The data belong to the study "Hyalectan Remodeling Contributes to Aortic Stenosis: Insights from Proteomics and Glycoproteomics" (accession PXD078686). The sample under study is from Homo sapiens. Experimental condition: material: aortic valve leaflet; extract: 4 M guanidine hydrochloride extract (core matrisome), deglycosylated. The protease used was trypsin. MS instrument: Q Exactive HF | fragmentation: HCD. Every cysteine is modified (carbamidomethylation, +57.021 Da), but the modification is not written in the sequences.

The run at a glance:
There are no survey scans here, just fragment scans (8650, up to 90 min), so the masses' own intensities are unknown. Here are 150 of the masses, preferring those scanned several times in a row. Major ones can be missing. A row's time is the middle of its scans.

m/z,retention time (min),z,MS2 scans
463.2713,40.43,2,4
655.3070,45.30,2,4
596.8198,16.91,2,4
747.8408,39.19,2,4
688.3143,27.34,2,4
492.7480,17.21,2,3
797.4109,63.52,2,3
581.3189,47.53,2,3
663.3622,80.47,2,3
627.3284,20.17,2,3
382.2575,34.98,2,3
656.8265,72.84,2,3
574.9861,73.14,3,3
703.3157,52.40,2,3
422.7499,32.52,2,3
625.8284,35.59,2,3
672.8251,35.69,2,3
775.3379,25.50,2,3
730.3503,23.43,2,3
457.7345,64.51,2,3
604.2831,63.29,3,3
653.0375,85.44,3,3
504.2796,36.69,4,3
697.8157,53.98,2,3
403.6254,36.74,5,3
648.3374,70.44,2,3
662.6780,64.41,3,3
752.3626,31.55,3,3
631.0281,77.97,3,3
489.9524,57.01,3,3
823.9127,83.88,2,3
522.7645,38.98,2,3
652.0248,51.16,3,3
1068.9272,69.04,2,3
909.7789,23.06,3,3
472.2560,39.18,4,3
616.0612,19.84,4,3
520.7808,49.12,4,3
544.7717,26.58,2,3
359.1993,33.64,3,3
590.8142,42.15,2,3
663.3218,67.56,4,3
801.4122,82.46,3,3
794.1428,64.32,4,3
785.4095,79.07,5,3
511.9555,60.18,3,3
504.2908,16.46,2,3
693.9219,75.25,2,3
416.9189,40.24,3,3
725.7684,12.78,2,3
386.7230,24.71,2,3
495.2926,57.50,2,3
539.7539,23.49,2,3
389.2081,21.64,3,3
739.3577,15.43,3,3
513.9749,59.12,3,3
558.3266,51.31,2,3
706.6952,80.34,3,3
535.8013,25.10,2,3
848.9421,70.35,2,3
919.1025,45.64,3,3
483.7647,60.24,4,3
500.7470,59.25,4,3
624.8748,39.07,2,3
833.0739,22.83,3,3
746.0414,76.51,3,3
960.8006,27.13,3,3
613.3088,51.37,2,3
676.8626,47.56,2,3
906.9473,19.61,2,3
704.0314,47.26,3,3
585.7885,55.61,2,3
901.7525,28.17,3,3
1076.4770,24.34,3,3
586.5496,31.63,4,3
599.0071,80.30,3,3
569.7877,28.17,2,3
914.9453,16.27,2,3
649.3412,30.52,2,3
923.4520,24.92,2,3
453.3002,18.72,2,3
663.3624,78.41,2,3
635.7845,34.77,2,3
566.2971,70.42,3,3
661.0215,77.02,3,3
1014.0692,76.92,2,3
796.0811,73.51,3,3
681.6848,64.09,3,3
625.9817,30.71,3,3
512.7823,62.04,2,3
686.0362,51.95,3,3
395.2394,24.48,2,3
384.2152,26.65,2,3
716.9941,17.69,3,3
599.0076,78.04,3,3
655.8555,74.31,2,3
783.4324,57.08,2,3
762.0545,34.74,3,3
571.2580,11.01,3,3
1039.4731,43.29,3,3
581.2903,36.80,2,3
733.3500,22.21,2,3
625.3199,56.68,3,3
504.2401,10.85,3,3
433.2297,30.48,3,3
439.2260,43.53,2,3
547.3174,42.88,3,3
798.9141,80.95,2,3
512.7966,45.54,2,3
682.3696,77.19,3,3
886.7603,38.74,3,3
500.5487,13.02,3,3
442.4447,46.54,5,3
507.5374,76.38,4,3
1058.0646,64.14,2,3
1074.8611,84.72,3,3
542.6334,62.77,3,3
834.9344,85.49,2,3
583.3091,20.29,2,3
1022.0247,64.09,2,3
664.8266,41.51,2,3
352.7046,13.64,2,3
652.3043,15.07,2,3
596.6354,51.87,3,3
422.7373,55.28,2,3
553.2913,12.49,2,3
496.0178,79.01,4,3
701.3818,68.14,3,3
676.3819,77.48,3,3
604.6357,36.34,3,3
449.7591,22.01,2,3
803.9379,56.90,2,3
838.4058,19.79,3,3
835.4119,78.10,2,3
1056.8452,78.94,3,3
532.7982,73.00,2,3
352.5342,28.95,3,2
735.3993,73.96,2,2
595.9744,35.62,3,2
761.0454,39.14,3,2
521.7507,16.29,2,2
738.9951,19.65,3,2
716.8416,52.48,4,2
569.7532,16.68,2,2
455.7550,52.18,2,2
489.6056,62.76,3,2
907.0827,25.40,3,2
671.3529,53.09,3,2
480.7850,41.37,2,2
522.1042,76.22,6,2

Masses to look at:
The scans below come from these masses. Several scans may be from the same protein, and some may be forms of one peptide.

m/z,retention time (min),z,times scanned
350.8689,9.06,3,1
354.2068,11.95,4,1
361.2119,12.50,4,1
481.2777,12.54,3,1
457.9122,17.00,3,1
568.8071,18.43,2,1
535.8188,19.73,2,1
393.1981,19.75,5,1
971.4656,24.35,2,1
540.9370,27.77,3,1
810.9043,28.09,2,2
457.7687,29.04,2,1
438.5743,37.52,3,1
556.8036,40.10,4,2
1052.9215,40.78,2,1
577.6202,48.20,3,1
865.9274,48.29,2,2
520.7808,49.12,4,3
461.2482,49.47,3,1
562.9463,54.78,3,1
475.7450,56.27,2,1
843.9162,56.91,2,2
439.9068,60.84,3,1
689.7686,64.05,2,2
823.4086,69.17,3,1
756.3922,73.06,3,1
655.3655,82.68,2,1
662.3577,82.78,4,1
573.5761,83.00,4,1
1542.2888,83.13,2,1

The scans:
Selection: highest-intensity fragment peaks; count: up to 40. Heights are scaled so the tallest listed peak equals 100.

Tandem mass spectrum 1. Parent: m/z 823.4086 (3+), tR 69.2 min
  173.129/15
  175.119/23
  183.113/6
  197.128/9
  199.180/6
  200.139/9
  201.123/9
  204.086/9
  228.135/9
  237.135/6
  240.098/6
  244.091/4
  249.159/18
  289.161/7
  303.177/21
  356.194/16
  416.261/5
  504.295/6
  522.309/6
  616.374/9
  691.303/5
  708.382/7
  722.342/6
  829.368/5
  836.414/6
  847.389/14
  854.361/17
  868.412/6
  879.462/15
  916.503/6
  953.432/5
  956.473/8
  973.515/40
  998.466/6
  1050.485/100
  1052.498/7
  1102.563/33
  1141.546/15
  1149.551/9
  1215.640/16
What each peak is: y1 +R (175.119); y2 +Q (303.177); y3 +I (416.261); y5 +TV (616.374); y8 +GGW (916.503); y9 +G (973.515); y10 +E (1102.563); y11 +L (1215.640); b2 +HV (237.135); b5 +VSV (522.309); b6 +W (708.382); b7 +C (868.412); b5-H2O (504.295); int. EGG (244.091)
Sequence: HVVSVWCEQQLEGGGWTVIQR
Estimated confidence: confident, 99%
Other contenders: -
Protein: Angiopoietin-related protein 6 (ANGPTL6, Q8NI99)

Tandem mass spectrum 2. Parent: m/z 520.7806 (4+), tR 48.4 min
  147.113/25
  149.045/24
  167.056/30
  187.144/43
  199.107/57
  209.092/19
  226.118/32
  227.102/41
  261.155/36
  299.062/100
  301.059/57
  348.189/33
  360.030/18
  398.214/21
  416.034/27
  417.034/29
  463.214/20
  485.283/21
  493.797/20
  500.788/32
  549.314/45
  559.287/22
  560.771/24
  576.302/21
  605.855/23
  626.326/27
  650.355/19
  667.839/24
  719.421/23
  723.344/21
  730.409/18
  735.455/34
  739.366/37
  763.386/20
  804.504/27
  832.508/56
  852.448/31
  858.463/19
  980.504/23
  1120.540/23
What each peak is: y1 +K (147.113); y2 +N (261.155); y3 +S (348.189); y4 +D (463.214); y5 +L (576.302); y6 +Y (739.366); y7 +L (852.448); y8 +Q (980.504); y9++ +H (559.287); y17+++ (650.355); b15-NH3++ (858.463)
Sequence: MPPRVPTAIHQLYLDSNK
Estimated confidence: confident, 99%
Other contenders: -
Protein: Prolargin (PRELP, P51888)

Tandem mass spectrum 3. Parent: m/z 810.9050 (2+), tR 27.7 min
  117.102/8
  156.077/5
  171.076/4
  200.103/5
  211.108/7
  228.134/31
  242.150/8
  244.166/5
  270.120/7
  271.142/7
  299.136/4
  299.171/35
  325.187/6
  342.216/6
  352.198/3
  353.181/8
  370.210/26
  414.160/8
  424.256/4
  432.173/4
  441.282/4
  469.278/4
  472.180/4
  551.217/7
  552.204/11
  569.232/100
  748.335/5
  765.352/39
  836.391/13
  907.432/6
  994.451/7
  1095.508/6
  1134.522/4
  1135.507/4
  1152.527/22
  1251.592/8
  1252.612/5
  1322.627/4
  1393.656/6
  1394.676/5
What each peak is: y1 +H (156.077); y2 +N (270.120); y4 +SD (472.180); y5 +P (569.232); y7 +PV (765.352); y8 +A (836.391); y9 +A (907.432); y10 +S (994.451); y11 +T (1095.508); y12 +G (1152.527); y13 +V (1251.592); y14 +A (1322.627); b2 +VQ (228.134); b3 +A (299.171); b4 +A (370.210); b5 +V (469.278); y5-H2O (551.217); y5-NH3 (552.204); y12-H2O (1134.522); y12-NH3 (1135.507); b2-NH3 (211.108); b4-H2O (352.198); b4-NH3 (353.181); a4 (342.216); a5 (441.282); int. QA (200.103); int. AAV (242.150); int. QAA (271.142); int. PSDN (414.160)
Sequence: VQAAVGTSAAPVPSDNH
Estimated confidence: confident, 99%
Other contenders: -
Protein: Apolipoprotein E (APOE, P02649)

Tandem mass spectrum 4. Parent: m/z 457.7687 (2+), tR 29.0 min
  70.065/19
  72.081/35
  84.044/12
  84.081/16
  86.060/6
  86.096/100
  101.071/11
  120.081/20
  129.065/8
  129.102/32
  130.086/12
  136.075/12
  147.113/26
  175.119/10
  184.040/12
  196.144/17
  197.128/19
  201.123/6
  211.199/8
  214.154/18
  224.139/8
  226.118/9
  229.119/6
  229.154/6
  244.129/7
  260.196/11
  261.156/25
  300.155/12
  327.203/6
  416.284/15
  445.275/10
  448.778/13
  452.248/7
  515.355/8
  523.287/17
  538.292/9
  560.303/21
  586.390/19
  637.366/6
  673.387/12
What each peak is: y1 +K (147.113); y2 +N (261.156); y4 +AI (445.275); y5 +D (560.303); y6 +I (673.387); y1-H2O (129.102); y1-NH3 (130.086); y2-NH3 (244.129); b2-H2O (224.139); b4-H2O (452.248); b5-H2O (523.287); a1 (101.071); a2 (214.154); int. ID-CO (201.123); int. ID (229.119); int. IDA (300.155); imm. Q-NH3 (84.044); imm. K-NH3 (84.081); imm. L/I (86.096)
Sequence: QIIDAINK
Estimated confidence: confident, 99%
Other contenders: -
Protein: Collagen alpha-3(VI) chain (COL6A3, P12111)

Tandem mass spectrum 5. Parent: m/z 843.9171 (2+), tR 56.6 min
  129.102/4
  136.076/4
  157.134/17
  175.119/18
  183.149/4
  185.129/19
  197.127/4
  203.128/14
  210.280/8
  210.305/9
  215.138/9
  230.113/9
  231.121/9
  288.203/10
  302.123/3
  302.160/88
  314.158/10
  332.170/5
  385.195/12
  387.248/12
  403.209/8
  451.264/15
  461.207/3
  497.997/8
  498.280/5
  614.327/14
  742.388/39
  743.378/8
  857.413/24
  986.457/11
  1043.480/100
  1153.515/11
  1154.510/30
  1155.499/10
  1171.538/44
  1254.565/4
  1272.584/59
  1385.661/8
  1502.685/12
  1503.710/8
What each peak is: y5 (614.327); y7 +NE (857.413); b6 (743.378); y1-H2O (129.102)
Sequence: KSNQERSNECLPPK
Estimated confidence: possible, 60%
Other contenders: RSGGGAGSNGSVLDPAER - unlikely, 5%; anything else - unlikely, 35%
The evidence is split between these peptides.
Protein: Ataxin-1 (ATXN1, P54253), if the peptide is right

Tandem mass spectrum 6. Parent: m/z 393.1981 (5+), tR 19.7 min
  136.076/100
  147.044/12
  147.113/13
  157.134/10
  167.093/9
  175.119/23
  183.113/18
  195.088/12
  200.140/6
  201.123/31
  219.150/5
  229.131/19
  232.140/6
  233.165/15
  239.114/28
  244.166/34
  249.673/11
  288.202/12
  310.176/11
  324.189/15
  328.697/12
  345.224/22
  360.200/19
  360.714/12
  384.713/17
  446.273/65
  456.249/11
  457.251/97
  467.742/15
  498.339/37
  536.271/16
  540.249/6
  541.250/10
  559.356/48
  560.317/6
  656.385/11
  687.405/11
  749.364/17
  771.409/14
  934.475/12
What each peak is: y1 +R (175.119); y2 +G (232.140); y3 +Q (360.200); y4 +P (457.251); y4++ (229.131); y6 +AK (656.385); y6++ (328.697); y7 +D (771.409); y8 +Y (934.475); y8++ (467.742); y9++ +H (536.271); int. AK (200.140); int. TH (239.114); imm. Y (136.076)
Sequence: YTHFLTQHYDAKPQGR
Estimated confidence: confident, 99%
Other contenders: -
Protein: Angiogenin (ANG, P03950)

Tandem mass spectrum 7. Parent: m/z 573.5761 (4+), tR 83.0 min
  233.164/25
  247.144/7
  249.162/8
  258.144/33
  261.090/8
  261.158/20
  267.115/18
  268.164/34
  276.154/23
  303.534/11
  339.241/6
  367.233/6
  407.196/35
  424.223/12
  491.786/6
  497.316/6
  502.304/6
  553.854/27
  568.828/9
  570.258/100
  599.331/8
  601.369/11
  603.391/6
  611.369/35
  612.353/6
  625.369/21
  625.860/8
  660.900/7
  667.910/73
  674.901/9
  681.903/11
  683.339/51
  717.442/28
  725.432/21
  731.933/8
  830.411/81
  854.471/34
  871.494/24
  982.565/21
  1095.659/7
What each peak is: y2 +EK (276.154); y3 +M (407.196); y4 +Y (570.258); y5 +L (683.339); y6 +F (830.411); b5 (612.353); b6 +L (725.432); b7 +E (854.471); b8 +K (982.565); b8++ (491.786); b9 +L (1095.659); b11++ +PG (625.369); b12++ +L (681.903); y2-H2O (258.144); int. FL-CO (233.164); int. VF (247.144); int. ME (261.090); int. FL (261.158); int. LPG (268.164); int. KLP (339.241); int. PGLV (367.233); int. FLY (424.223); int. QRVL (497.316)
Sequence: IDQRVLEKLPGLVFLYMEK
Estimated confidence: confident, 99%
Other contenders: -
Protein: Prolargin (PRELP, P51888)

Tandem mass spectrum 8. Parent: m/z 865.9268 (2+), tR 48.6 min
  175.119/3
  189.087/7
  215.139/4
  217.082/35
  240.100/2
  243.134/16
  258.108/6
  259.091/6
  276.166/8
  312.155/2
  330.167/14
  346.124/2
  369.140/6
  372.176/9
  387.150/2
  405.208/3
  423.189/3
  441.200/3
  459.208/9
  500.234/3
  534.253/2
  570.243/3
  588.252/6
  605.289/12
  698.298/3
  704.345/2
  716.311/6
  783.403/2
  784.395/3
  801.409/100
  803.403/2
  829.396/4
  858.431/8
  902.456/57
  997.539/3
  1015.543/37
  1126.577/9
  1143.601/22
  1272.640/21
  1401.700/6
What each peak is: y1 +R (175.119); y2 +T (276.166); y3 +E (405.208); y4 +E (534.253); y5 +A (605.289); y7 +PV (801.409); y8 +T (902.456); y9 +L (1015.543); y10 +Q (1143.601); y11 +E (1272.640); y12 +E (1401.700); b2 +SE (217.082); b3 +L (330.167); b4 +E (459.208); b5 +E (588.252); b6 +Q (716.311); b7 +L (829.396); y7-H2O (783.403); y9-H2O (997.539); b3-H2O (312.155); b4-H2O (441.200); b5-H2O (570.243); b6-H2O (698.298); a2 (189.087); int. LT (215.139); int. EQ-H2O (240.100); int. EL (243.134); int. EQ (258.108); int. EE (259.091); int. EEQ-H2O (369.140); int. ELE (372.176); int. EEQ (387.150); int. LEEQ (500.234)
Sequence: SELEEQLTPVAEETR
Estimated confidence: confident, 99%
Other contenders: -
Protein: Apolipoprotein E (APOE, P02649)

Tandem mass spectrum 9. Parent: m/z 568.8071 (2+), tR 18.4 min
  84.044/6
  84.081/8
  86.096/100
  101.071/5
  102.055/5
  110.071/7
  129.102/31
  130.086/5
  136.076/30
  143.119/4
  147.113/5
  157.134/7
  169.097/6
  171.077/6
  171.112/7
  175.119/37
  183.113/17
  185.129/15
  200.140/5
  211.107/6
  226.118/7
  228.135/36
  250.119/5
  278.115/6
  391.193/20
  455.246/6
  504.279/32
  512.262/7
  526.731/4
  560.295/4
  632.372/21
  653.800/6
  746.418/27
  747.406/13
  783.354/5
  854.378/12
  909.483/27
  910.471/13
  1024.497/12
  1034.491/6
What each peak is: y1 +R (175.119); y4 +LTD (504.279); y5 +K (632.372); y7 +YN (909.483); y7++ (455.246); y8++ +N (512.262); b2 +LN (228.135); b3 +Y (391.193); b6 +NKL (746.418); b2-NH3 (211.107); a2 (200.140); parent-NH3++ (560.295); int. NY-CO (250.119); int. NY (278.115); imm. K-NH3 (84.081); imm. L/I (86.096); imm. Y (136.076)
Sequence: LNYNKLTDR
Estimated confidence: confident, 99%
Other contenders: -
Protein: Prolargin (PRELP, P51888)

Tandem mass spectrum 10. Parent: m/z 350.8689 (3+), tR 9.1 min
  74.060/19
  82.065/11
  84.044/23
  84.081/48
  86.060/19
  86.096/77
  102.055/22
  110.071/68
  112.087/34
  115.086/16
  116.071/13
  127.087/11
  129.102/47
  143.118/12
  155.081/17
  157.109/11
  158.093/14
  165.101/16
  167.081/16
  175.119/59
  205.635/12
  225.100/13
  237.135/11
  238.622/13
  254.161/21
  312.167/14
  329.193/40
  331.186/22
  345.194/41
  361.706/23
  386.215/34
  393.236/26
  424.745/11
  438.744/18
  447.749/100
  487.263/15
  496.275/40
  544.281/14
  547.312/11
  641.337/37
What each peak is: y1 +R (175.119); y3 +PG (329.193); y3++ (165.101); y4 +G (386.215); y5 +T (487.263); y6 +G (544.281); y7 +P (641.337); y9++ +PR (447.749); b2 +RP (254.161); b3++ +R (205.635); b7++ (361.706); b9++ +PG (438.744); y1-H2O (157.109); y1-NH3 (158.093); y3-NH3 (312.167); b2-NH3 (237.135); b3-NH3 (393.236); b5-NH3 (547.312); parent-NH3+++ (345.194); int. PG-CO (127.087); int. PG (155.081); imm. T (74.060); imm. R-NH3 (112.087)
Sequence: RPRPGTGPGR
Estimated confidence: confident, 99%
Other contenders: -
Protein: Prolargin (PRELP, P51888)

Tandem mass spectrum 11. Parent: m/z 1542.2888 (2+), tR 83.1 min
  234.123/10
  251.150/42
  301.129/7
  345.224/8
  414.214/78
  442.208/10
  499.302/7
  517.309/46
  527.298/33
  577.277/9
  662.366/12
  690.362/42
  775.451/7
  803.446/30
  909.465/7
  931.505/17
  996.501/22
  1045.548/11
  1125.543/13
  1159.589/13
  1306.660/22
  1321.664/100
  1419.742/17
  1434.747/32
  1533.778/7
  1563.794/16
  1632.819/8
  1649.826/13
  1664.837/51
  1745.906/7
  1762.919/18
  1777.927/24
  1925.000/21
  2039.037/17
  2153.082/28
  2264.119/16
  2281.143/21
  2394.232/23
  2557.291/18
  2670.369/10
What each peak is: y3 +GLR (345.224); y5 +AT (517.309); b2 +IH (251.150); b3 +Y (414.214); b4 +L (527.298); b5 +Y (690.362); b6 +L (803.446); b7 +Q (931.505); b8 +N (1045.548); b9 +N (1159.589); b10 +F (1306.660); b11 +I (1419.742); b13 +TE (1649.826); b14 +L (1762.919); y5-H2O (499.302); b13-NH3 (1632.819); a5 (662.366); a6 (775.451); int. HY (301.129); int. HYLY (577.277)
Sequence: IHYLYLQNNFITELPVESFQN[+0.9840]ATGLR at M+2
Estimated confidence: probable, 90%
Other contenders: -
Protein: Prolargin (PRELP, P51888)

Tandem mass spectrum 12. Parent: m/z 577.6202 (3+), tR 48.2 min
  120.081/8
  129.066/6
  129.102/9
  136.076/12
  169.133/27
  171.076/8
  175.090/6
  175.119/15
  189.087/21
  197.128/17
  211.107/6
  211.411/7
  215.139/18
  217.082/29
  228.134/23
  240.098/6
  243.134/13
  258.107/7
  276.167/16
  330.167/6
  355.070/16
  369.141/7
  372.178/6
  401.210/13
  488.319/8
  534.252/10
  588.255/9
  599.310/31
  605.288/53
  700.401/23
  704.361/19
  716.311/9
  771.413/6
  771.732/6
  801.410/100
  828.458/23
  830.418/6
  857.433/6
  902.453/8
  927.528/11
The same neutral mass as scan 8, in a different charge state and at about the same time. Recurring here: scan 8's b5, b6, y1, y2, y4, y5, y7 and y8.
What each peak is: y1 +R (175.119); y2 +T (276.167); y4 +EE (534.252); y5 +A (605.288); y6 +V (704.361); y7 +P (801.410); y7++ (401.210); y8 +T (902.453); b2 +SE (217.082); b3 +L (330.167); b5 +EE (588.255); b6 +Q (716.311); a2 (189.087); int. PV-CO (169.133); int. PV (197.128); int. LT (215.139); int. EQ-H2O (240.098); int. EL (243.134); int. EQ (258.107); int. ELE (372.178)
Sequence: SELEEQLTPVAEETR
Estimated confidence: confident, 99%
Other contenders: -
Protein: Apolipoprotein E (APOE, P02649)

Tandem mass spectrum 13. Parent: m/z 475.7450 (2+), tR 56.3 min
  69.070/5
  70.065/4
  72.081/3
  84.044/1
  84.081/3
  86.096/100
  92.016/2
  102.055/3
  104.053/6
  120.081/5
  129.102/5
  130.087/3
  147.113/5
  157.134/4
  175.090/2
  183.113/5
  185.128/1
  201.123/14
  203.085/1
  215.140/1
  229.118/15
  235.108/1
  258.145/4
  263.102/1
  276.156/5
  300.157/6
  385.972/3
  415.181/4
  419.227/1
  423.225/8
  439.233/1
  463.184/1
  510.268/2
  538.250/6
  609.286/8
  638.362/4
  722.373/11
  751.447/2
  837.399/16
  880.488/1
What each peak is: y1 +K (147.113); y2 +E (276.156); y3 +F (423.225); y4 +D (538.250); y5 +A (609.286); y6 +L (722.373); y7 +D (837.399); b2 +ID (229.118); y1-H2O (129.102); y1-NH3 (130.087); y2-H2O (258.145); a2 (201.123); int. LA-CO (157.134); int. LA (185.128); int. DF-CO (235.108); int. DF (263.102); int. DLA (300.157); int. DLAD (415.181); int. ADFE (463.184); imm. E-H2O (84.044); imm. K-NH3 (84.081); imm. L/I (86.096); imm. E (102.055); imm. F (120.081)
Sequence: IDLADFEK
Estimated confidence: confident, 99%
Other contenders: -
Protein: Fibrinogen-like protein 1 (FGL1, Q08830)

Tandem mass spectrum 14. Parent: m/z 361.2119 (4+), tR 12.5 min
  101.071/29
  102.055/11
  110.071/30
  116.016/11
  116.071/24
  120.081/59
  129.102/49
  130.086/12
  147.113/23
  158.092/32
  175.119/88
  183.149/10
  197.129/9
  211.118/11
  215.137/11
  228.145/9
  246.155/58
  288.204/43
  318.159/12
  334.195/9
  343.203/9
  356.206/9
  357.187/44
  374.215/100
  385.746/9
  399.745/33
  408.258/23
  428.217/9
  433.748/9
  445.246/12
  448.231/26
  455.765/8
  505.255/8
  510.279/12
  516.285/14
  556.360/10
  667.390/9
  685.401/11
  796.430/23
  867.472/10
What each peak is: y1 +R (175.119); y2 +A (246.155); y3 +Q (374.215); y4 +A (445.246); y5 +A (516.285); b2 +AR (228.145); b5 +LSK (556.360); b6 +E (685.401); b6++ (343.203); b7++ +L (399.745); y1-NH3 (158.092); y3-H2O (356.206); y3-NH3 (357.187); y4-NH3 (428.217); b2-NH3 (211.118); b6-H2O (667.390); b6-H2O++ (334.195); imm. Q (101.071); imm. E (102.055)
Sequence: ARLSKELQAAQAR
Estimated confidence: confident, 99%
Other contenders: -
Protein: Apolipoprotein E (APOE, P02649)

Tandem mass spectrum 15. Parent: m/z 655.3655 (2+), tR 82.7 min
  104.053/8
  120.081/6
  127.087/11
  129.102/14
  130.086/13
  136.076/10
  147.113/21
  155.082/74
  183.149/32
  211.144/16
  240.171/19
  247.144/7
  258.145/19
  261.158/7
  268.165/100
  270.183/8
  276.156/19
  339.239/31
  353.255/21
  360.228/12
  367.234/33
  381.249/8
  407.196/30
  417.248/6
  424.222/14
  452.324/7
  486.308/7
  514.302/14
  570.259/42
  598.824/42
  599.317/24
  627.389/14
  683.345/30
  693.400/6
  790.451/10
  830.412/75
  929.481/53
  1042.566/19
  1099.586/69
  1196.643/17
Against scan 7, this peptide measures about 981.56 Da lighter. The peaks in common include scan 7's y2, y3, y4, y5 and y6.
What each peak is: y1 +K (147.113); y2 +E (276.156); y3 +M (407.196); y4 +Y (570.259); y5 +L (683.345); y6 +F (830.412); y7 +V (929.481); y8 +L (1042.566); y9 +G (1099.586); y10 +P (1196.643); y10++ (598.824); b2 +LP (211.144); b3 +G (268.165); b4 +L (381.249); b6 +VF (627.389); y1-H2O (129.102); y1-NH3 (130.086); y2-H2O (258.145); a2 (183.149); a3 (240.171); a4 (353.255); int. PG-CO (127.087); int. PG (155.082); int. VF (247.144); int. FL (261.158); int. GLV (270.183); int. LVF (360.228); int. PGLV (367.234); int. GLVF (417.248); int. FLY (424.222); int. PGLVF (514.302); imm. M (104.053); imm. F (120.081); imm. Y (136.076)
Sequence: LPGLVFLYMEK
Estimated confidence: confident, 99%
Other contenders: -
Protein: Prolargin (PRELP, P51888)

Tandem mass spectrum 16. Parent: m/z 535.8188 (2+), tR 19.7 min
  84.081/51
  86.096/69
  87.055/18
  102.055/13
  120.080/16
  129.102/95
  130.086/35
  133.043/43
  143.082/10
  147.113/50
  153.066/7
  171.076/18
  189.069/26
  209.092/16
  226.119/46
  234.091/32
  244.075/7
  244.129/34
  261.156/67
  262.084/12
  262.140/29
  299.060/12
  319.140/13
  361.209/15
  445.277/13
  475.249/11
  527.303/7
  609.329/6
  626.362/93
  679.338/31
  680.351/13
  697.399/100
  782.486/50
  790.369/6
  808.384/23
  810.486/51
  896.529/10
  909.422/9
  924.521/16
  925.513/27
Compared with scan 4, the neutral mass is about 156.10 Da heavier. Recurring here: scan 4's y1, y2 and y4.
What each peak is: y1 +K (147.113); y2 +N (261.156); y4 +AI (445.277); b5 (626.362); b6 +A (697.399); b7 +I (810.486); b8 +N (924.521); y1-H2O (129.102); y1-NH3 (130.086); y2-NH3 (244.129); b5-NH3 (609.329); a7 (782.486); a8 (896.529); parent-NH3++ (527.303); imm. K-NH3 (84.081); imm. L/I (86.096); imm. N (87.055)
Sequence: RQIIDAINK
Estimated confidence: confident, 99%
Other contenders: -
Protein: Collagen alpha-3(VI) chain (COL6A3, P12111)
Looks chimeric with: CTEGFNVDK (2+), giving b2 (262.084); y2 (262.140); y3 (361.209); y4 (475.249); y6 (679.338); y7 (808.384)

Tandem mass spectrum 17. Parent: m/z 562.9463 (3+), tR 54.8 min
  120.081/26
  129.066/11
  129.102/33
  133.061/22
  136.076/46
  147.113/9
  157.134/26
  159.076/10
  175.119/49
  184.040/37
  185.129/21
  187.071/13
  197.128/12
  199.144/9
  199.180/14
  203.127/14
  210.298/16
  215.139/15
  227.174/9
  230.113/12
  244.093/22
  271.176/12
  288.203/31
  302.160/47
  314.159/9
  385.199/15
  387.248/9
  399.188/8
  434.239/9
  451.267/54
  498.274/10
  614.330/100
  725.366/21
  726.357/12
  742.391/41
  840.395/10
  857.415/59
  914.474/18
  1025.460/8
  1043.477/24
What each peak is: y1 +K (147.113); y5 (614.330); y7 +NE (857.415); y1-H2O (129.102); y7-NH3 (840.395); b6-H2O (725.366); b6-NH3 (726.357)
Sequence: KSNQERSNECLPPK
Estimated confidence: possible, 60%
Other contenders: anything else - possible, 40%
Protein: Ataxin-1 (ATXN1, P54253), if the peptide is right

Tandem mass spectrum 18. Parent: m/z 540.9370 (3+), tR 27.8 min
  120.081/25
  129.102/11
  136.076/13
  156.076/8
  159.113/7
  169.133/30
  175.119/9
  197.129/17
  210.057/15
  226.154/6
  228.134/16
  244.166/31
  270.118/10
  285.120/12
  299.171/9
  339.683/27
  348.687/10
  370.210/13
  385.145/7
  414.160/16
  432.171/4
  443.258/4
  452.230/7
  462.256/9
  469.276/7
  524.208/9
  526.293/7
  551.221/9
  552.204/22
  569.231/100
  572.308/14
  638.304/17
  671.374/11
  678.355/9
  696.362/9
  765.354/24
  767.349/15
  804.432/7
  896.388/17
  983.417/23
Same neutral mass as scan 3, at another charge and at about the same time. The peaks in common include that scan's b2, b3, b4, b5, y1, y2, y5 and y7.
What each peak is: y1 +H (156.076); y2 +N (270.118); y3 +D (385.145); y5 +PS (569.231); y5++ (285.120); y7 +PV (765.354); b2 +VQ (228.134); b3 +A (299.171); b4 +A (370.210); b5 +V (469.276); b6 +G (526.293); y5-H2O (551.221); y5-NH3 (552.204); b8-H2O (696.362); int. PV-CO (169.133); int. PV (197.129); int. PSDN (414.160)
Sequence: VQAAVGTSAAPVPSDNH
Estimated confidence: confident, 99%
Other contenders: -
Protein: Apolipoprotein E (APOE, P02649)
Looks chimeric with: VSEEWYNR (2+), giving y1 (175.119); y4 (638.304); y5 (767.349); y6 (896.388); y7 (983.417)

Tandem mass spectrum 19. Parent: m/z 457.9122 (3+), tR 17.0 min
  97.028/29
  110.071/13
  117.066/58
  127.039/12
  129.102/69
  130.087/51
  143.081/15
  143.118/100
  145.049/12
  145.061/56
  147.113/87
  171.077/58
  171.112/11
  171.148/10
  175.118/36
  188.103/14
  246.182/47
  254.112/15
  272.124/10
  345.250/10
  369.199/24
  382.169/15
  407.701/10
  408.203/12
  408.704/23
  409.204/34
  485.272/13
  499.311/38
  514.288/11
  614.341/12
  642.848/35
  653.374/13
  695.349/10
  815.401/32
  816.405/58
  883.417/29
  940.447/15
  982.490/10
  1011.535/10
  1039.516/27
What each peak is: y1 +K (147.113); y2 +V (246.182); y3 +V (345.250); y9++ (499.311); y11++ +DD (614.341); y12++ +G (642.848); b2 +SG (145.061); y1-H2O (129.102); y1-NH3 (130.087); a2 (117.066)
Sequence: SGDDVRNPSVVVK
Estimated confidence: confident, 99%
Other contenders: -
Protein: Collagen alpha-3(VI) chain (COL6A3, P12111)

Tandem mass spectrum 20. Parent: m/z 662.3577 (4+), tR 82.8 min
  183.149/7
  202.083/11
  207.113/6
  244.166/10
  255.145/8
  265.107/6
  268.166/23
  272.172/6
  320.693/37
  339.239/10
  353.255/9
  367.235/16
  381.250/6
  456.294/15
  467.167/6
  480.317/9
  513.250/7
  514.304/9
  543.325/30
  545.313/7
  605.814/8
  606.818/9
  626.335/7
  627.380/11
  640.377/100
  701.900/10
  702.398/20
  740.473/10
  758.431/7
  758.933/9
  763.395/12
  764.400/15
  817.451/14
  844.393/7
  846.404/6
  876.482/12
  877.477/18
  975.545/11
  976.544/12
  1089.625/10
What each peak is: y2 +PR (272.172); y4 +AL (456.294); y5 +S (543.325); y6 +P (640.377); y6++ (320.693); b3 +LPG (268.166); b4 +L (381.250); b5 +V (480.317); b7 +FL (740.473); y2-NH3 (255.145); a2 (183.149); a4 (353.255); int. PGLV (367.235); int. PGLVF (514.304)
Sequence: LPGLVFLYMEKN[+0.9840]QLEEVPSALPR at M+2
Estimated confidence: likely, 65%
Other contenders: LPGLVFLYMEKNQ[+0.9840]LEEVPSALPR at M+2 - unlikely, 20%; LPGLVFLYMEKNQLEEVPSALPR at M+3 - unlikely, 10%
Deamidation and a 13C precursor both add about 1 Da.
Protein: Prolargin (PRELP, P51888)

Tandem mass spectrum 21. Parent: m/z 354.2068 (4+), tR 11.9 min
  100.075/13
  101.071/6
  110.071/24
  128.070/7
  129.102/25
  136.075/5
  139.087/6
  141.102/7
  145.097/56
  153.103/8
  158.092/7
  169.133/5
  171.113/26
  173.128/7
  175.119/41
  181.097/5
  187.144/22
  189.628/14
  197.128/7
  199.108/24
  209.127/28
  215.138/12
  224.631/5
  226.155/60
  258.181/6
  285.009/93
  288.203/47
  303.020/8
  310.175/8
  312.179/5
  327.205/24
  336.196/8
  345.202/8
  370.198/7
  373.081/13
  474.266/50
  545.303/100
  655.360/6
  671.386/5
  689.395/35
What each peak is: y1 +R (175.119); y2 +L (288.203); y3++ +E (209.127); y4 +G (474.266); y1-NH3 (158.092); imm. Q (101.071)
Sequence: KLQELAEKGELR
Estimated confidence: probable, 90%
Other contenders: -
Protein: Trafficking kinesin-binding protein 1 (TRAK1, Q9UPV9)

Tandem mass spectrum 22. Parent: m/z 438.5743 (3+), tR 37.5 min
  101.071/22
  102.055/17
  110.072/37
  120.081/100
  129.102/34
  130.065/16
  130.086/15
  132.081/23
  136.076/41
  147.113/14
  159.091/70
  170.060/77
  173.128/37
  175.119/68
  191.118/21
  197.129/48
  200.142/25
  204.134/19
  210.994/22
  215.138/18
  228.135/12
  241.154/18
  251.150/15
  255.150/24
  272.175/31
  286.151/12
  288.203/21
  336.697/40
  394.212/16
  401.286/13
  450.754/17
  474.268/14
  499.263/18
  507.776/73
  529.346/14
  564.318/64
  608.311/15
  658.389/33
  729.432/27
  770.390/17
What each peak is: y1 +R (175.119); y2 +I (288.203); y5++ +NNR (336.697); y6++ +D (394.212); y7++ +L (450.754); y8++ +N (507.776); y9++ +I (564.318); y6-NH3 (770.390); y8-NH3++ (499.263); a2 (272.175); imm. W (159.091)
Sequence: WINLDNNRIR
Estimated confidence: confident, 99%
Other contenders: -
Protein: Prolargin (PRELP, P51888)

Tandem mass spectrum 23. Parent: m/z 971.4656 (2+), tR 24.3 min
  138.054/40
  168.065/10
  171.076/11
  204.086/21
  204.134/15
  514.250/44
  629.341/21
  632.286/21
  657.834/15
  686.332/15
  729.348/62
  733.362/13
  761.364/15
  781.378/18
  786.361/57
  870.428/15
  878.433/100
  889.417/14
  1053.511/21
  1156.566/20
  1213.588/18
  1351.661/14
What each peak is: no ion series assigned
Sequence: unassigned

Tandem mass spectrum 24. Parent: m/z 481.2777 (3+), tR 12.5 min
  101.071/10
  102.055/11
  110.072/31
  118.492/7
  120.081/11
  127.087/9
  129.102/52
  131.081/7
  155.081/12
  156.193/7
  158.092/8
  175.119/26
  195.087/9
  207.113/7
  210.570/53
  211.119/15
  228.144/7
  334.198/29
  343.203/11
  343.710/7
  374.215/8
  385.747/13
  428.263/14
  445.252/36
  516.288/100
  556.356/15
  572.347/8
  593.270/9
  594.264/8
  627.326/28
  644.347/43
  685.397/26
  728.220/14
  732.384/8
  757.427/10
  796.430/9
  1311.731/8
Same neutral mass as scan 14, in a different charge state and at about the same time. Recurring here: that scan's b2, b5, b6, b6++, y1, y3, y4 and y5.
What each peak is: y1 +R (175.119); y3 +QA (374.215); y4 +A (445.252); y5 +A (516.288); y6 +Q (644.347); y7 +L (757.427); b2 +AR (228.144); b4 +LS (428.263); b5 +K (556.356); b6 +E (685.397); b6++ (343.203); y1-NH3 (158.092); y6-NH3 (627.326); b2-NH3 (211.119); b6-H2O++ (334.198); imm. Q (101.071); imm. E (102.055)
Sequence: ARLSKELQAAQAR
Estimated confidence: confident, 99%
Other contenders: -
Protein: Apolipoprotein E (APOE, P02649)

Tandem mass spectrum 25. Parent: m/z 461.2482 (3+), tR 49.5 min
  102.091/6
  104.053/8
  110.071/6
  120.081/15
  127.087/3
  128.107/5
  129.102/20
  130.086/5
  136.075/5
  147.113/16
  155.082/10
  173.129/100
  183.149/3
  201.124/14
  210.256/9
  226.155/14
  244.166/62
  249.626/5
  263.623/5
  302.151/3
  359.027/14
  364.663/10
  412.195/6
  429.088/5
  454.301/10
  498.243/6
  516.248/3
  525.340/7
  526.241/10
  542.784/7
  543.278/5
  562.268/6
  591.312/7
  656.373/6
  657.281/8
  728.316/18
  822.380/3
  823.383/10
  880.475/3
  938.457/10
What each peak is: y1 +K (147.113); y2 +P (244.166); y4 +PL (454.301); y5 +A (525.340); y8 +SHM (880.475); y10++ +GF (542.784); y11++ +P (591.312); b2 +SL (201.124); y1-H2O (129.102); y1-NH3 (130.086); y2-H2O (226.155); a2 (173.129); int. PG-CO (127.087); int. PG (155.082); int. PGF (302.151); int. PGFSH (526.241); int. PGFSHM (657.281); imm. M (104.053); imm. H (110.071); imm. F (120.081)
Sequence: SLPGFSHMAPLPK
Estimated confidence: confident, 99%
Other contenders: -
Protein: Apolipoprotein F (APOF, Q13790)

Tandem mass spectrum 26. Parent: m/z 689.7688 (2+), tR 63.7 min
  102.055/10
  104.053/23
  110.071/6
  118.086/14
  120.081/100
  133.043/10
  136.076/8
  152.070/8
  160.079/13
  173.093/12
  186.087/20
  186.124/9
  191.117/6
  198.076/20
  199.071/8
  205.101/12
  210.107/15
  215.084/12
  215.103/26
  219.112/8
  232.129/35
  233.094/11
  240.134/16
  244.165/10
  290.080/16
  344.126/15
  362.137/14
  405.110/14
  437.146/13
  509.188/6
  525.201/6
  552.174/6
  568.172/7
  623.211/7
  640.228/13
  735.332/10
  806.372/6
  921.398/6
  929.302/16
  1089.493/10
What each peak is: y1 +V (118.086); y2 +N (232.129); b2 +MT (233.094); b3 +E (362.137); b4 +Y (525.201); b5 +D (640.228); b7 +CE (929.302); y2-NH3 (215.103); b2-H2O (215.084); b3-H2O (344.126); a2 (205.101); int. AN (186.087); int. FA-CO (191.117); int. FA (219.112); int. CE (290.080); int. DCE (405.110); int. CEF (437.146); int. TEYD (509.188); int. DCEF (552.174); int. EYDC (568.172); imm. E (102.055); imm. M (104.053); imm. F (120.081); imm. C(cam) (133.043); imm. Y (136.076)
Sequence: MTEYDCEFANV
Estimated confidence: confident, 99%
Other contenders: -
Protein: Dermatopontin (DPT, Q07507)

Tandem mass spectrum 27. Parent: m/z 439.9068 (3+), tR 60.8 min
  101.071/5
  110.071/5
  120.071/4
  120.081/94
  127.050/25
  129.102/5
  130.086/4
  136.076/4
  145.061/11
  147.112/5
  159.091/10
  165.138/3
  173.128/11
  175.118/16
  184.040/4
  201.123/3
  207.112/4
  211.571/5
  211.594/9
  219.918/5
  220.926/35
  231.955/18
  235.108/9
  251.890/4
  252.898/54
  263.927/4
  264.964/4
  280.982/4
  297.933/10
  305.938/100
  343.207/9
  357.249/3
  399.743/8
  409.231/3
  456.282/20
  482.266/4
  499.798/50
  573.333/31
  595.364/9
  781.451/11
What each peak is: y1 +R (175.118); y3 +PA (343.207); y6++ +WLR (399.743); y7++ +L (456.282); y8++ +S (499.798); y9++ +F (573.333); y5-NH3 (595.364); y6-NH3 (781.451); a2 (145.061); int. SL-CO (173.128); int. SL (201.123); int. FS-CO (207.112); int. FS (235.108); imm. F (120.081); imm. W (159.091)
Sequence: GDFSLWLRPAR
Estimated confidence: confident, 99%
Other contenders: -
Protein: Lymphocyte activation gene 3 protein (LAG3, P18627)

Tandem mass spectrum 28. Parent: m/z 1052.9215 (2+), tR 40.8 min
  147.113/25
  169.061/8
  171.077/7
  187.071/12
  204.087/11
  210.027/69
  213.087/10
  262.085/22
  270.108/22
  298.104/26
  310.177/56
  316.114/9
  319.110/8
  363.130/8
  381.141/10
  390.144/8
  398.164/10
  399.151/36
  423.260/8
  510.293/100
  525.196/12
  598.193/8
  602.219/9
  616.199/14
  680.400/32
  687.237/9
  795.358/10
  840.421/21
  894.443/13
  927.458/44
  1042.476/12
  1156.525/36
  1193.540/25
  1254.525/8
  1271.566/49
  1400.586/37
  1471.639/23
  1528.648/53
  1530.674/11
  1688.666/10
What each peak is: y1 +K (147.113); y2 +Y (310.177); y3 +L (423.260); y4 +S (510.293); y6 +GI (680.400); y7 +C (840.421); y8 +S (927.458); y9 +D (1042.476); y10 +N (1156.525); y11 +D (1271.566); y12 +E (1400.586); y13 +A (1471.639); y14 +G (1528.648); y15 +C (1688.666); b2 +EG (187.071); b3 +E (316.114); y11-NH3 (1254.525); b2-H2O (169.061); b3-H2O (298.104); b4-H2O (399.151); b6-H2O (616.199); b7-H2O (687.237); int. TC (262.085); int. TCGA (390.144)
Sequence: EGETCGAEDNDSCGISLYK
Estimated confidence: confident, 99%
Other contenders: -
Protein: Fibulin-2 (FBLN2, P98095)

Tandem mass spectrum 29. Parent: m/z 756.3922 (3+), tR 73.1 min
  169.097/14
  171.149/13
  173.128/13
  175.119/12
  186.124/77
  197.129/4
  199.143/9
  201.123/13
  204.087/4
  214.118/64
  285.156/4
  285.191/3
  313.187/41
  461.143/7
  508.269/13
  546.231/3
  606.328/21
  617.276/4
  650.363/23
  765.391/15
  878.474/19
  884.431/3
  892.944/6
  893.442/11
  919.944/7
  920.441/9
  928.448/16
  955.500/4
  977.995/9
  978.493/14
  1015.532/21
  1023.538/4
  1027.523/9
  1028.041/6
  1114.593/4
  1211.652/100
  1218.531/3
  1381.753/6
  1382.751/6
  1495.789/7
What each peak is: y1 +R (175.119); y5 (650.363); y6 +D (765.391); y7 +L (878.474); y8 +H (1015.532); y8++ (508.269); y9 +V (1114.593); y10 +P (1211.652); y10++ (606.328); y12 +GL (1381.753); y13 +N (1495.789); y15++ +CE (892.944); y16++ +A (928.448); y17++ +V (977.995); y18++ +V (1027.523); b2 +NV (214.118); b3 +V (313.187); y15-NH3++ (884.431); y16-NH3++ (919.944); a2 (186.124); a3 (285.191); int. VV-CO (171.149); int. SI-CO (173.128); int. PV (197.129); int. VV (199.143); int. SI (201.123); int. NGL (285.156); int. CENG (461.143); y15++ M+1 (893.442); y16-NH3++ M+1 (920.441); y17++ M+1 (978.493); y12 M+1 (1382.751)
Sequence: NVVVACENGLPVHLDQSIFR
Estimated confidence: confident, 99%
Other contenders: -
Protein: Angiogenin (ANG, P03950)

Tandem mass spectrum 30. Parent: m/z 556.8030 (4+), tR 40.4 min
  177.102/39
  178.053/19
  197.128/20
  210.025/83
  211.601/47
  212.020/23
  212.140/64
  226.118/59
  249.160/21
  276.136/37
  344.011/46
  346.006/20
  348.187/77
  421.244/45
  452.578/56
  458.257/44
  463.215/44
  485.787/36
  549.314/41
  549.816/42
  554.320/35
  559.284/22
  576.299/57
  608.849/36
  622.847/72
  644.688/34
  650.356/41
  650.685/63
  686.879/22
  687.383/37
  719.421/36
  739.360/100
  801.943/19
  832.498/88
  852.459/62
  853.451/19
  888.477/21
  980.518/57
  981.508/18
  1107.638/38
Compared with scan 2, the neutral mass is about 144.09 Da heavier. The peaks in common include that scan's y3, y4, y5, y6, y7, y8, y9++ and y17+++.
What each peak is: y3 +SNK (348.187); y4 +D (463.215); y5 +L (576.299); y6 +Y (739.360); y7 +L (852.459); y8 +Q (980.518); y9++ +H (559.284); y17+++ (650.356); b2 +KM[+15.9949] (276.136); b10 (1107.638); b10++ (554.320); b11++ +H (622.847); b12++ +Q (686.879); b12+++ (458.257); b2-CH4SO (212.140); int. VP (197.128); y17+++ M+1 (650.685)
Sequence: KM[+15.9949]PPRVPTAIHQLYLDSNK
Estimated confidence: probable, 90%
Other contenders: -
Protein: Prolargin (PRELP, P51888)

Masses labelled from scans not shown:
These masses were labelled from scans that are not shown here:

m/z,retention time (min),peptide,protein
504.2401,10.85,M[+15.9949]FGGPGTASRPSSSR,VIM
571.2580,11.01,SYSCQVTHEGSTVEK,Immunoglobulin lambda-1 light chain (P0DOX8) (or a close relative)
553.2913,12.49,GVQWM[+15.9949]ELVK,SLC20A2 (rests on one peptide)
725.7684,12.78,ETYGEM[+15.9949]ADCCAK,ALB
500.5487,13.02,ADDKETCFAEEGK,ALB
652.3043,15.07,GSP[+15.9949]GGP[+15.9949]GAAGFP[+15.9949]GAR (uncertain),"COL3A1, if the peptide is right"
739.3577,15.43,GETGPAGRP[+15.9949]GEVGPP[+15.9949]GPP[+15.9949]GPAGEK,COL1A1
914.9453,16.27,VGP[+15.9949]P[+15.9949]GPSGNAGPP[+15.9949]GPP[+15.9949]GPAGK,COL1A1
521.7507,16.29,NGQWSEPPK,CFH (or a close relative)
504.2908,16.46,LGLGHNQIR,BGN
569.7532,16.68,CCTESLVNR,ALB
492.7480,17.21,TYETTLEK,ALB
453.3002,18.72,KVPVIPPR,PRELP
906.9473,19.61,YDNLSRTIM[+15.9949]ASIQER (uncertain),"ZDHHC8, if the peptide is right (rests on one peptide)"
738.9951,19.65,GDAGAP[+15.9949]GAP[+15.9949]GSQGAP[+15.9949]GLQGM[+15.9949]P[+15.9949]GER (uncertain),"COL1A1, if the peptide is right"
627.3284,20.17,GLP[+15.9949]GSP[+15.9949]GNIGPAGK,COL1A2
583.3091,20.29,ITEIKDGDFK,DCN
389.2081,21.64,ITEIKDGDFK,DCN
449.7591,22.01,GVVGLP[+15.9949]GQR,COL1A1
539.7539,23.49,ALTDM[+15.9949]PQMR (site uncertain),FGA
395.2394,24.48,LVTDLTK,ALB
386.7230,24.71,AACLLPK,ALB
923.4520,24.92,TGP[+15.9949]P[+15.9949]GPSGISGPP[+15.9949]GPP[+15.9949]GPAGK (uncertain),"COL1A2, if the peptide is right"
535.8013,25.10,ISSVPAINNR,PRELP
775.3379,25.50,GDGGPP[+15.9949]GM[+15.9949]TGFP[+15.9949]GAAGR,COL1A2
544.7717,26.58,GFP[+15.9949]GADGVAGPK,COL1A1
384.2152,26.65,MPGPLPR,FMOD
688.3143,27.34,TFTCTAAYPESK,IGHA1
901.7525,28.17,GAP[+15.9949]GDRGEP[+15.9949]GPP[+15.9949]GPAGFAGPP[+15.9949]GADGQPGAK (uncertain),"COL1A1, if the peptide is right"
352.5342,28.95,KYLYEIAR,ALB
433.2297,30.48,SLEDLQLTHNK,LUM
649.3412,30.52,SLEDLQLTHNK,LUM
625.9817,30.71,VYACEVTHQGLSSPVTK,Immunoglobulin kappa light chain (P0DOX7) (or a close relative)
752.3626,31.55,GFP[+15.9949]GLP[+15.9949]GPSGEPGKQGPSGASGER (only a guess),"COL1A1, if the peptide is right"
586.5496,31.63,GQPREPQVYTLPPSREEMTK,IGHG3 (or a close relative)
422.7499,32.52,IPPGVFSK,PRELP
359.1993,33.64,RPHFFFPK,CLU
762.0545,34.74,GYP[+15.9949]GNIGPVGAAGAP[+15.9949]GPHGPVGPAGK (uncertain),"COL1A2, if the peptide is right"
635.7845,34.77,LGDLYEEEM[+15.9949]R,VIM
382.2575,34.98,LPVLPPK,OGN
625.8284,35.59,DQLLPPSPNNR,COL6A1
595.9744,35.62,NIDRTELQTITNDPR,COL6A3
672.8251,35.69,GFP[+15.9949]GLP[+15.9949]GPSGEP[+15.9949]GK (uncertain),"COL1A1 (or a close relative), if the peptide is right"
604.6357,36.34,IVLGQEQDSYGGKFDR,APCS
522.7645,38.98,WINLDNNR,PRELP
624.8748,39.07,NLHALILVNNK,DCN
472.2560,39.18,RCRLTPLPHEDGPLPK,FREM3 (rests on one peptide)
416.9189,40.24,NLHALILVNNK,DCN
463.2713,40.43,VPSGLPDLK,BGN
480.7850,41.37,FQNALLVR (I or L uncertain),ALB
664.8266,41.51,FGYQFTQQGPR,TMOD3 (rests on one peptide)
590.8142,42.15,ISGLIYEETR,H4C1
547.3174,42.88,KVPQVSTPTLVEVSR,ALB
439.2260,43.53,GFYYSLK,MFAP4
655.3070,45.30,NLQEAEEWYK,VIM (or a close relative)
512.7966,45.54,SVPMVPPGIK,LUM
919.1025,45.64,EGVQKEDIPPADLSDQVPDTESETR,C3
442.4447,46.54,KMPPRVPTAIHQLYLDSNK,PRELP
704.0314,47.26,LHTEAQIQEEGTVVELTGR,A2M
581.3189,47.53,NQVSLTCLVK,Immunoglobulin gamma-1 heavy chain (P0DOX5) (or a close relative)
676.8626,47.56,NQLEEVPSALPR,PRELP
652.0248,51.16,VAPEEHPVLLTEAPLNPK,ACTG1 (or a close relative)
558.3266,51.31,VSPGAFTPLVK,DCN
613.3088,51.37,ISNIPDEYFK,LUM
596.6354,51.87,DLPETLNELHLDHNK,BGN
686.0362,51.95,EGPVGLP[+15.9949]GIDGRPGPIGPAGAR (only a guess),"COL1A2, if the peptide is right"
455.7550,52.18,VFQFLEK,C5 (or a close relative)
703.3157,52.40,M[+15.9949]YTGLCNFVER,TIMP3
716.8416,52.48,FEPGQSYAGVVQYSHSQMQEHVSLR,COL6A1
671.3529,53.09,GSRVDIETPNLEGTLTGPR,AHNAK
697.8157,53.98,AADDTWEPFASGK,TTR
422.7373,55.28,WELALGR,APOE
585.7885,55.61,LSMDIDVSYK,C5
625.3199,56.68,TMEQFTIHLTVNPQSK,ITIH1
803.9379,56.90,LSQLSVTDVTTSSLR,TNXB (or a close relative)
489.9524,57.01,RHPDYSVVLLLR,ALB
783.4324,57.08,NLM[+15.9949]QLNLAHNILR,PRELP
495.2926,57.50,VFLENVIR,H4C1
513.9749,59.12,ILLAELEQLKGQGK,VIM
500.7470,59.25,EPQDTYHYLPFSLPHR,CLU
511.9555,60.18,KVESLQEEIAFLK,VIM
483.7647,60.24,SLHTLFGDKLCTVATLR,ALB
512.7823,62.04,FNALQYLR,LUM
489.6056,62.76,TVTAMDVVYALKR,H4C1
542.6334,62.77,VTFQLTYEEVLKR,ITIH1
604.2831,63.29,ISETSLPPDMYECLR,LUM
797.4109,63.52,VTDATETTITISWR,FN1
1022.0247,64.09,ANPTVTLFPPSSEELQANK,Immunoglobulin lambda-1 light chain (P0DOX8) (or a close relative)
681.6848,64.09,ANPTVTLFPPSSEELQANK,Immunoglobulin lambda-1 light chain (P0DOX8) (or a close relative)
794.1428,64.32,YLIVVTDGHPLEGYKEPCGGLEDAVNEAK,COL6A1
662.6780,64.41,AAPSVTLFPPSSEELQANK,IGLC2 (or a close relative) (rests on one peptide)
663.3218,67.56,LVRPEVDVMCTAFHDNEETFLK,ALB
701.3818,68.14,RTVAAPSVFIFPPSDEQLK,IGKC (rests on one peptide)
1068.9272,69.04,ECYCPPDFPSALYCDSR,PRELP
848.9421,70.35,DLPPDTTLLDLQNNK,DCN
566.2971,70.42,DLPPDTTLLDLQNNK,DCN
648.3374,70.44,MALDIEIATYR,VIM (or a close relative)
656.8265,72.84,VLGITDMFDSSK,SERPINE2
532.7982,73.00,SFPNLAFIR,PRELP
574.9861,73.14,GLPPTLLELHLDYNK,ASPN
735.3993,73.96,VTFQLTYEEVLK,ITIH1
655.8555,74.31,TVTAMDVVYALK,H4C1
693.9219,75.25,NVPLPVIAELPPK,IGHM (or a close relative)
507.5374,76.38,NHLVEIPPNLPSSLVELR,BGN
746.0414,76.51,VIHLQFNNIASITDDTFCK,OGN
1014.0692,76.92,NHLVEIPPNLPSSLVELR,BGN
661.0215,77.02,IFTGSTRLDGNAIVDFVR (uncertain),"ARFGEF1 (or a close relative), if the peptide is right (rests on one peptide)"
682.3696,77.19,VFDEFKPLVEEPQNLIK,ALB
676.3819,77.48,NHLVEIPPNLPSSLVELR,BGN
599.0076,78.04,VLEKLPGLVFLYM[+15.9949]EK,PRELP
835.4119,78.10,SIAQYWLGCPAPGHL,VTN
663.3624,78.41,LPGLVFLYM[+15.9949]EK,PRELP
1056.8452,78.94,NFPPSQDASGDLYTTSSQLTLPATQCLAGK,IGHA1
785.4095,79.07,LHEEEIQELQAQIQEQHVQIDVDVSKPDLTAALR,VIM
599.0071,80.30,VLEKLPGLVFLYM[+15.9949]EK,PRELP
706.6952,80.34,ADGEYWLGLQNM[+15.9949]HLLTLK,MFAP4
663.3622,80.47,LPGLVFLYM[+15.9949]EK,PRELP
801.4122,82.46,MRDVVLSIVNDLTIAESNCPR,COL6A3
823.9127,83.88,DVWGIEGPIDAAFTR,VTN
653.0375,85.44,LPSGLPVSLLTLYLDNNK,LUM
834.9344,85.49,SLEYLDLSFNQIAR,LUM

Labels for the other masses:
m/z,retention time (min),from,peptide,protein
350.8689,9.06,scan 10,RPRPGTGPGR,PRELP
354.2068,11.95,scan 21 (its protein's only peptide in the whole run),KLQELAEKGELR,TRAK1 (rests on one peptide)
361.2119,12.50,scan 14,ARLSKELQAAQAR,APOE
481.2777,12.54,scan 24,ARLSKELQAAQAR,APOE
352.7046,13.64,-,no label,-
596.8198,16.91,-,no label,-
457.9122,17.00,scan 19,SGDDVRNPSVVVK,COL6A3
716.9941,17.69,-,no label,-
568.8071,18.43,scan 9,LNYNKLTDR,PRELP
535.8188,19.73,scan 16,RQIIDAINK,COL6A3
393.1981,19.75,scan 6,YTHFLTQHYDAKPQGR,ANG
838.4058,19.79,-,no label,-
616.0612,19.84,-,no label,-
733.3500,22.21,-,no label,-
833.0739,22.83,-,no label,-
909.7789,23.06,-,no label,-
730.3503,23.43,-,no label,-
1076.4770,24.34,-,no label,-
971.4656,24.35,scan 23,no label,-
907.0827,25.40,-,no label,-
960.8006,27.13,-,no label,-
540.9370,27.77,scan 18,VQAAVGTSAAPVPSDNH,APOE
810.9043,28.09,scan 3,VQAAVGTSAAPVPSDNH,APOE
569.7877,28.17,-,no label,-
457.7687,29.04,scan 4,QIIDAINK,COL6A3
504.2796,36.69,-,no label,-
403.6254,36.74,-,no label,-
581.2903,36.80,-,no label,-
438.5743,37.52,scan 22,WINLDNNRIR,PRELP
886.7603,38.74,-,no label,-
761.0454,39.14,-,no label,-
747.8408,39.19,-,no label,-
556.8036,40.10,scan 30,KM[+15.9949]PPRVPTAIHQLYLDSNK,PRELP
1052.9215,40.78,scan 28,EGETCGAEDNDSCGISLYK,FBLN2
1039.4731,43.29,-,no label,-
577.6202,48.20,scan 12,SELEEQLTPVAEETR,APOE
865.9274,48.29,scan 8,SELEEQLTPVAEETR,APOE
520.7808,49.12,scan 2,MPPRVPTAIHQLYLDSNK,PRELP
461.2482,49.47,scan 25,SLPGFSHMAPLPK,APOF
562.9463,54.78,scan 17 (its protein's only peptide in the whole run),KSNQERSNECLPPK (uncertain),"ATXN1, if the peptide is right (rests on one peptide)"
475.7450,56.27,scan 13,IDLADFEK,FGL1
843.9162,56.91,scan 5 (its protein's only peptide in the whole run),KSNQERSNECLPPK (uncertain),"ATXN1, if the peptide is right (rests on one peptide)"
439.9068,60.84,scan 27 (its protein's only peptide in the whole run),GDFSLWLRPAR,LAG3 (rests on one peptide)
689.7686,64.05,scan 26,MTEYDCEFANV,DPT
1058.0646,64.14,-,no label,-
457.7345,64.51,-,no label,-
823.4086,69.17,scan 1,HVVSVWCEQQLEGGGWTVIQR,ANGPTL6
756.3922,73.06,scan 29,NVVVACENGLPVHLDQSIFR,ANG
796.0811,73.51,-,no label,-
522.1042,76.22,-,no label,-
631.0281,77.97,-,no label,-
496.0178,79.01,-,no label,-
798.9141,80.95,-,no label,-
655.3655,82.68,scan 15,LPGLVFLYMEK,PRELP
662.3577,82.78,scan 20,LPGLVFLYMEKN[+0.9840]QLEEVPSALPR at M+2 (uncertain),PRELP
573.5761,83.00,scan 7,IDQRVLEKLPGLVFLYMEK,PRELP
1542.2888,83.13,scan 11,IHYLYLQNNFITELPVESFQN[+0.9840]ATGLR at M+2,PRELP
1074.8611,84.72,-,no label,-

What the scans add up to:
- Scans 2, 7, 9, 10, 11, 15, 20, 22 and 30: 9 peptides of Prolargin (PRELP, P51888). These scans cover residues 25-34, 104-139, 141-171, 235-253 and 273-281 of its 382 residues.
- Scans 3, 8, 12, 14, 18 and 24: 3 peptides of Apolipoprotein E (APOE, P02649). These scans cover residues 94-121 and 301-317 of its 317 residues.
- Scans 4, 16 and 19: 3 peptides of Collagen alpha-3(VI) chain (COL6A3, P12111). These scans cover residues 1144-1156 and 1700-1708 of its 3177 residues.
- Scans 6 and 29: 2 peptides of Angiogenin (ANG, P03950). These scans cover residues 30-45 and 126-145 of its 147 residues.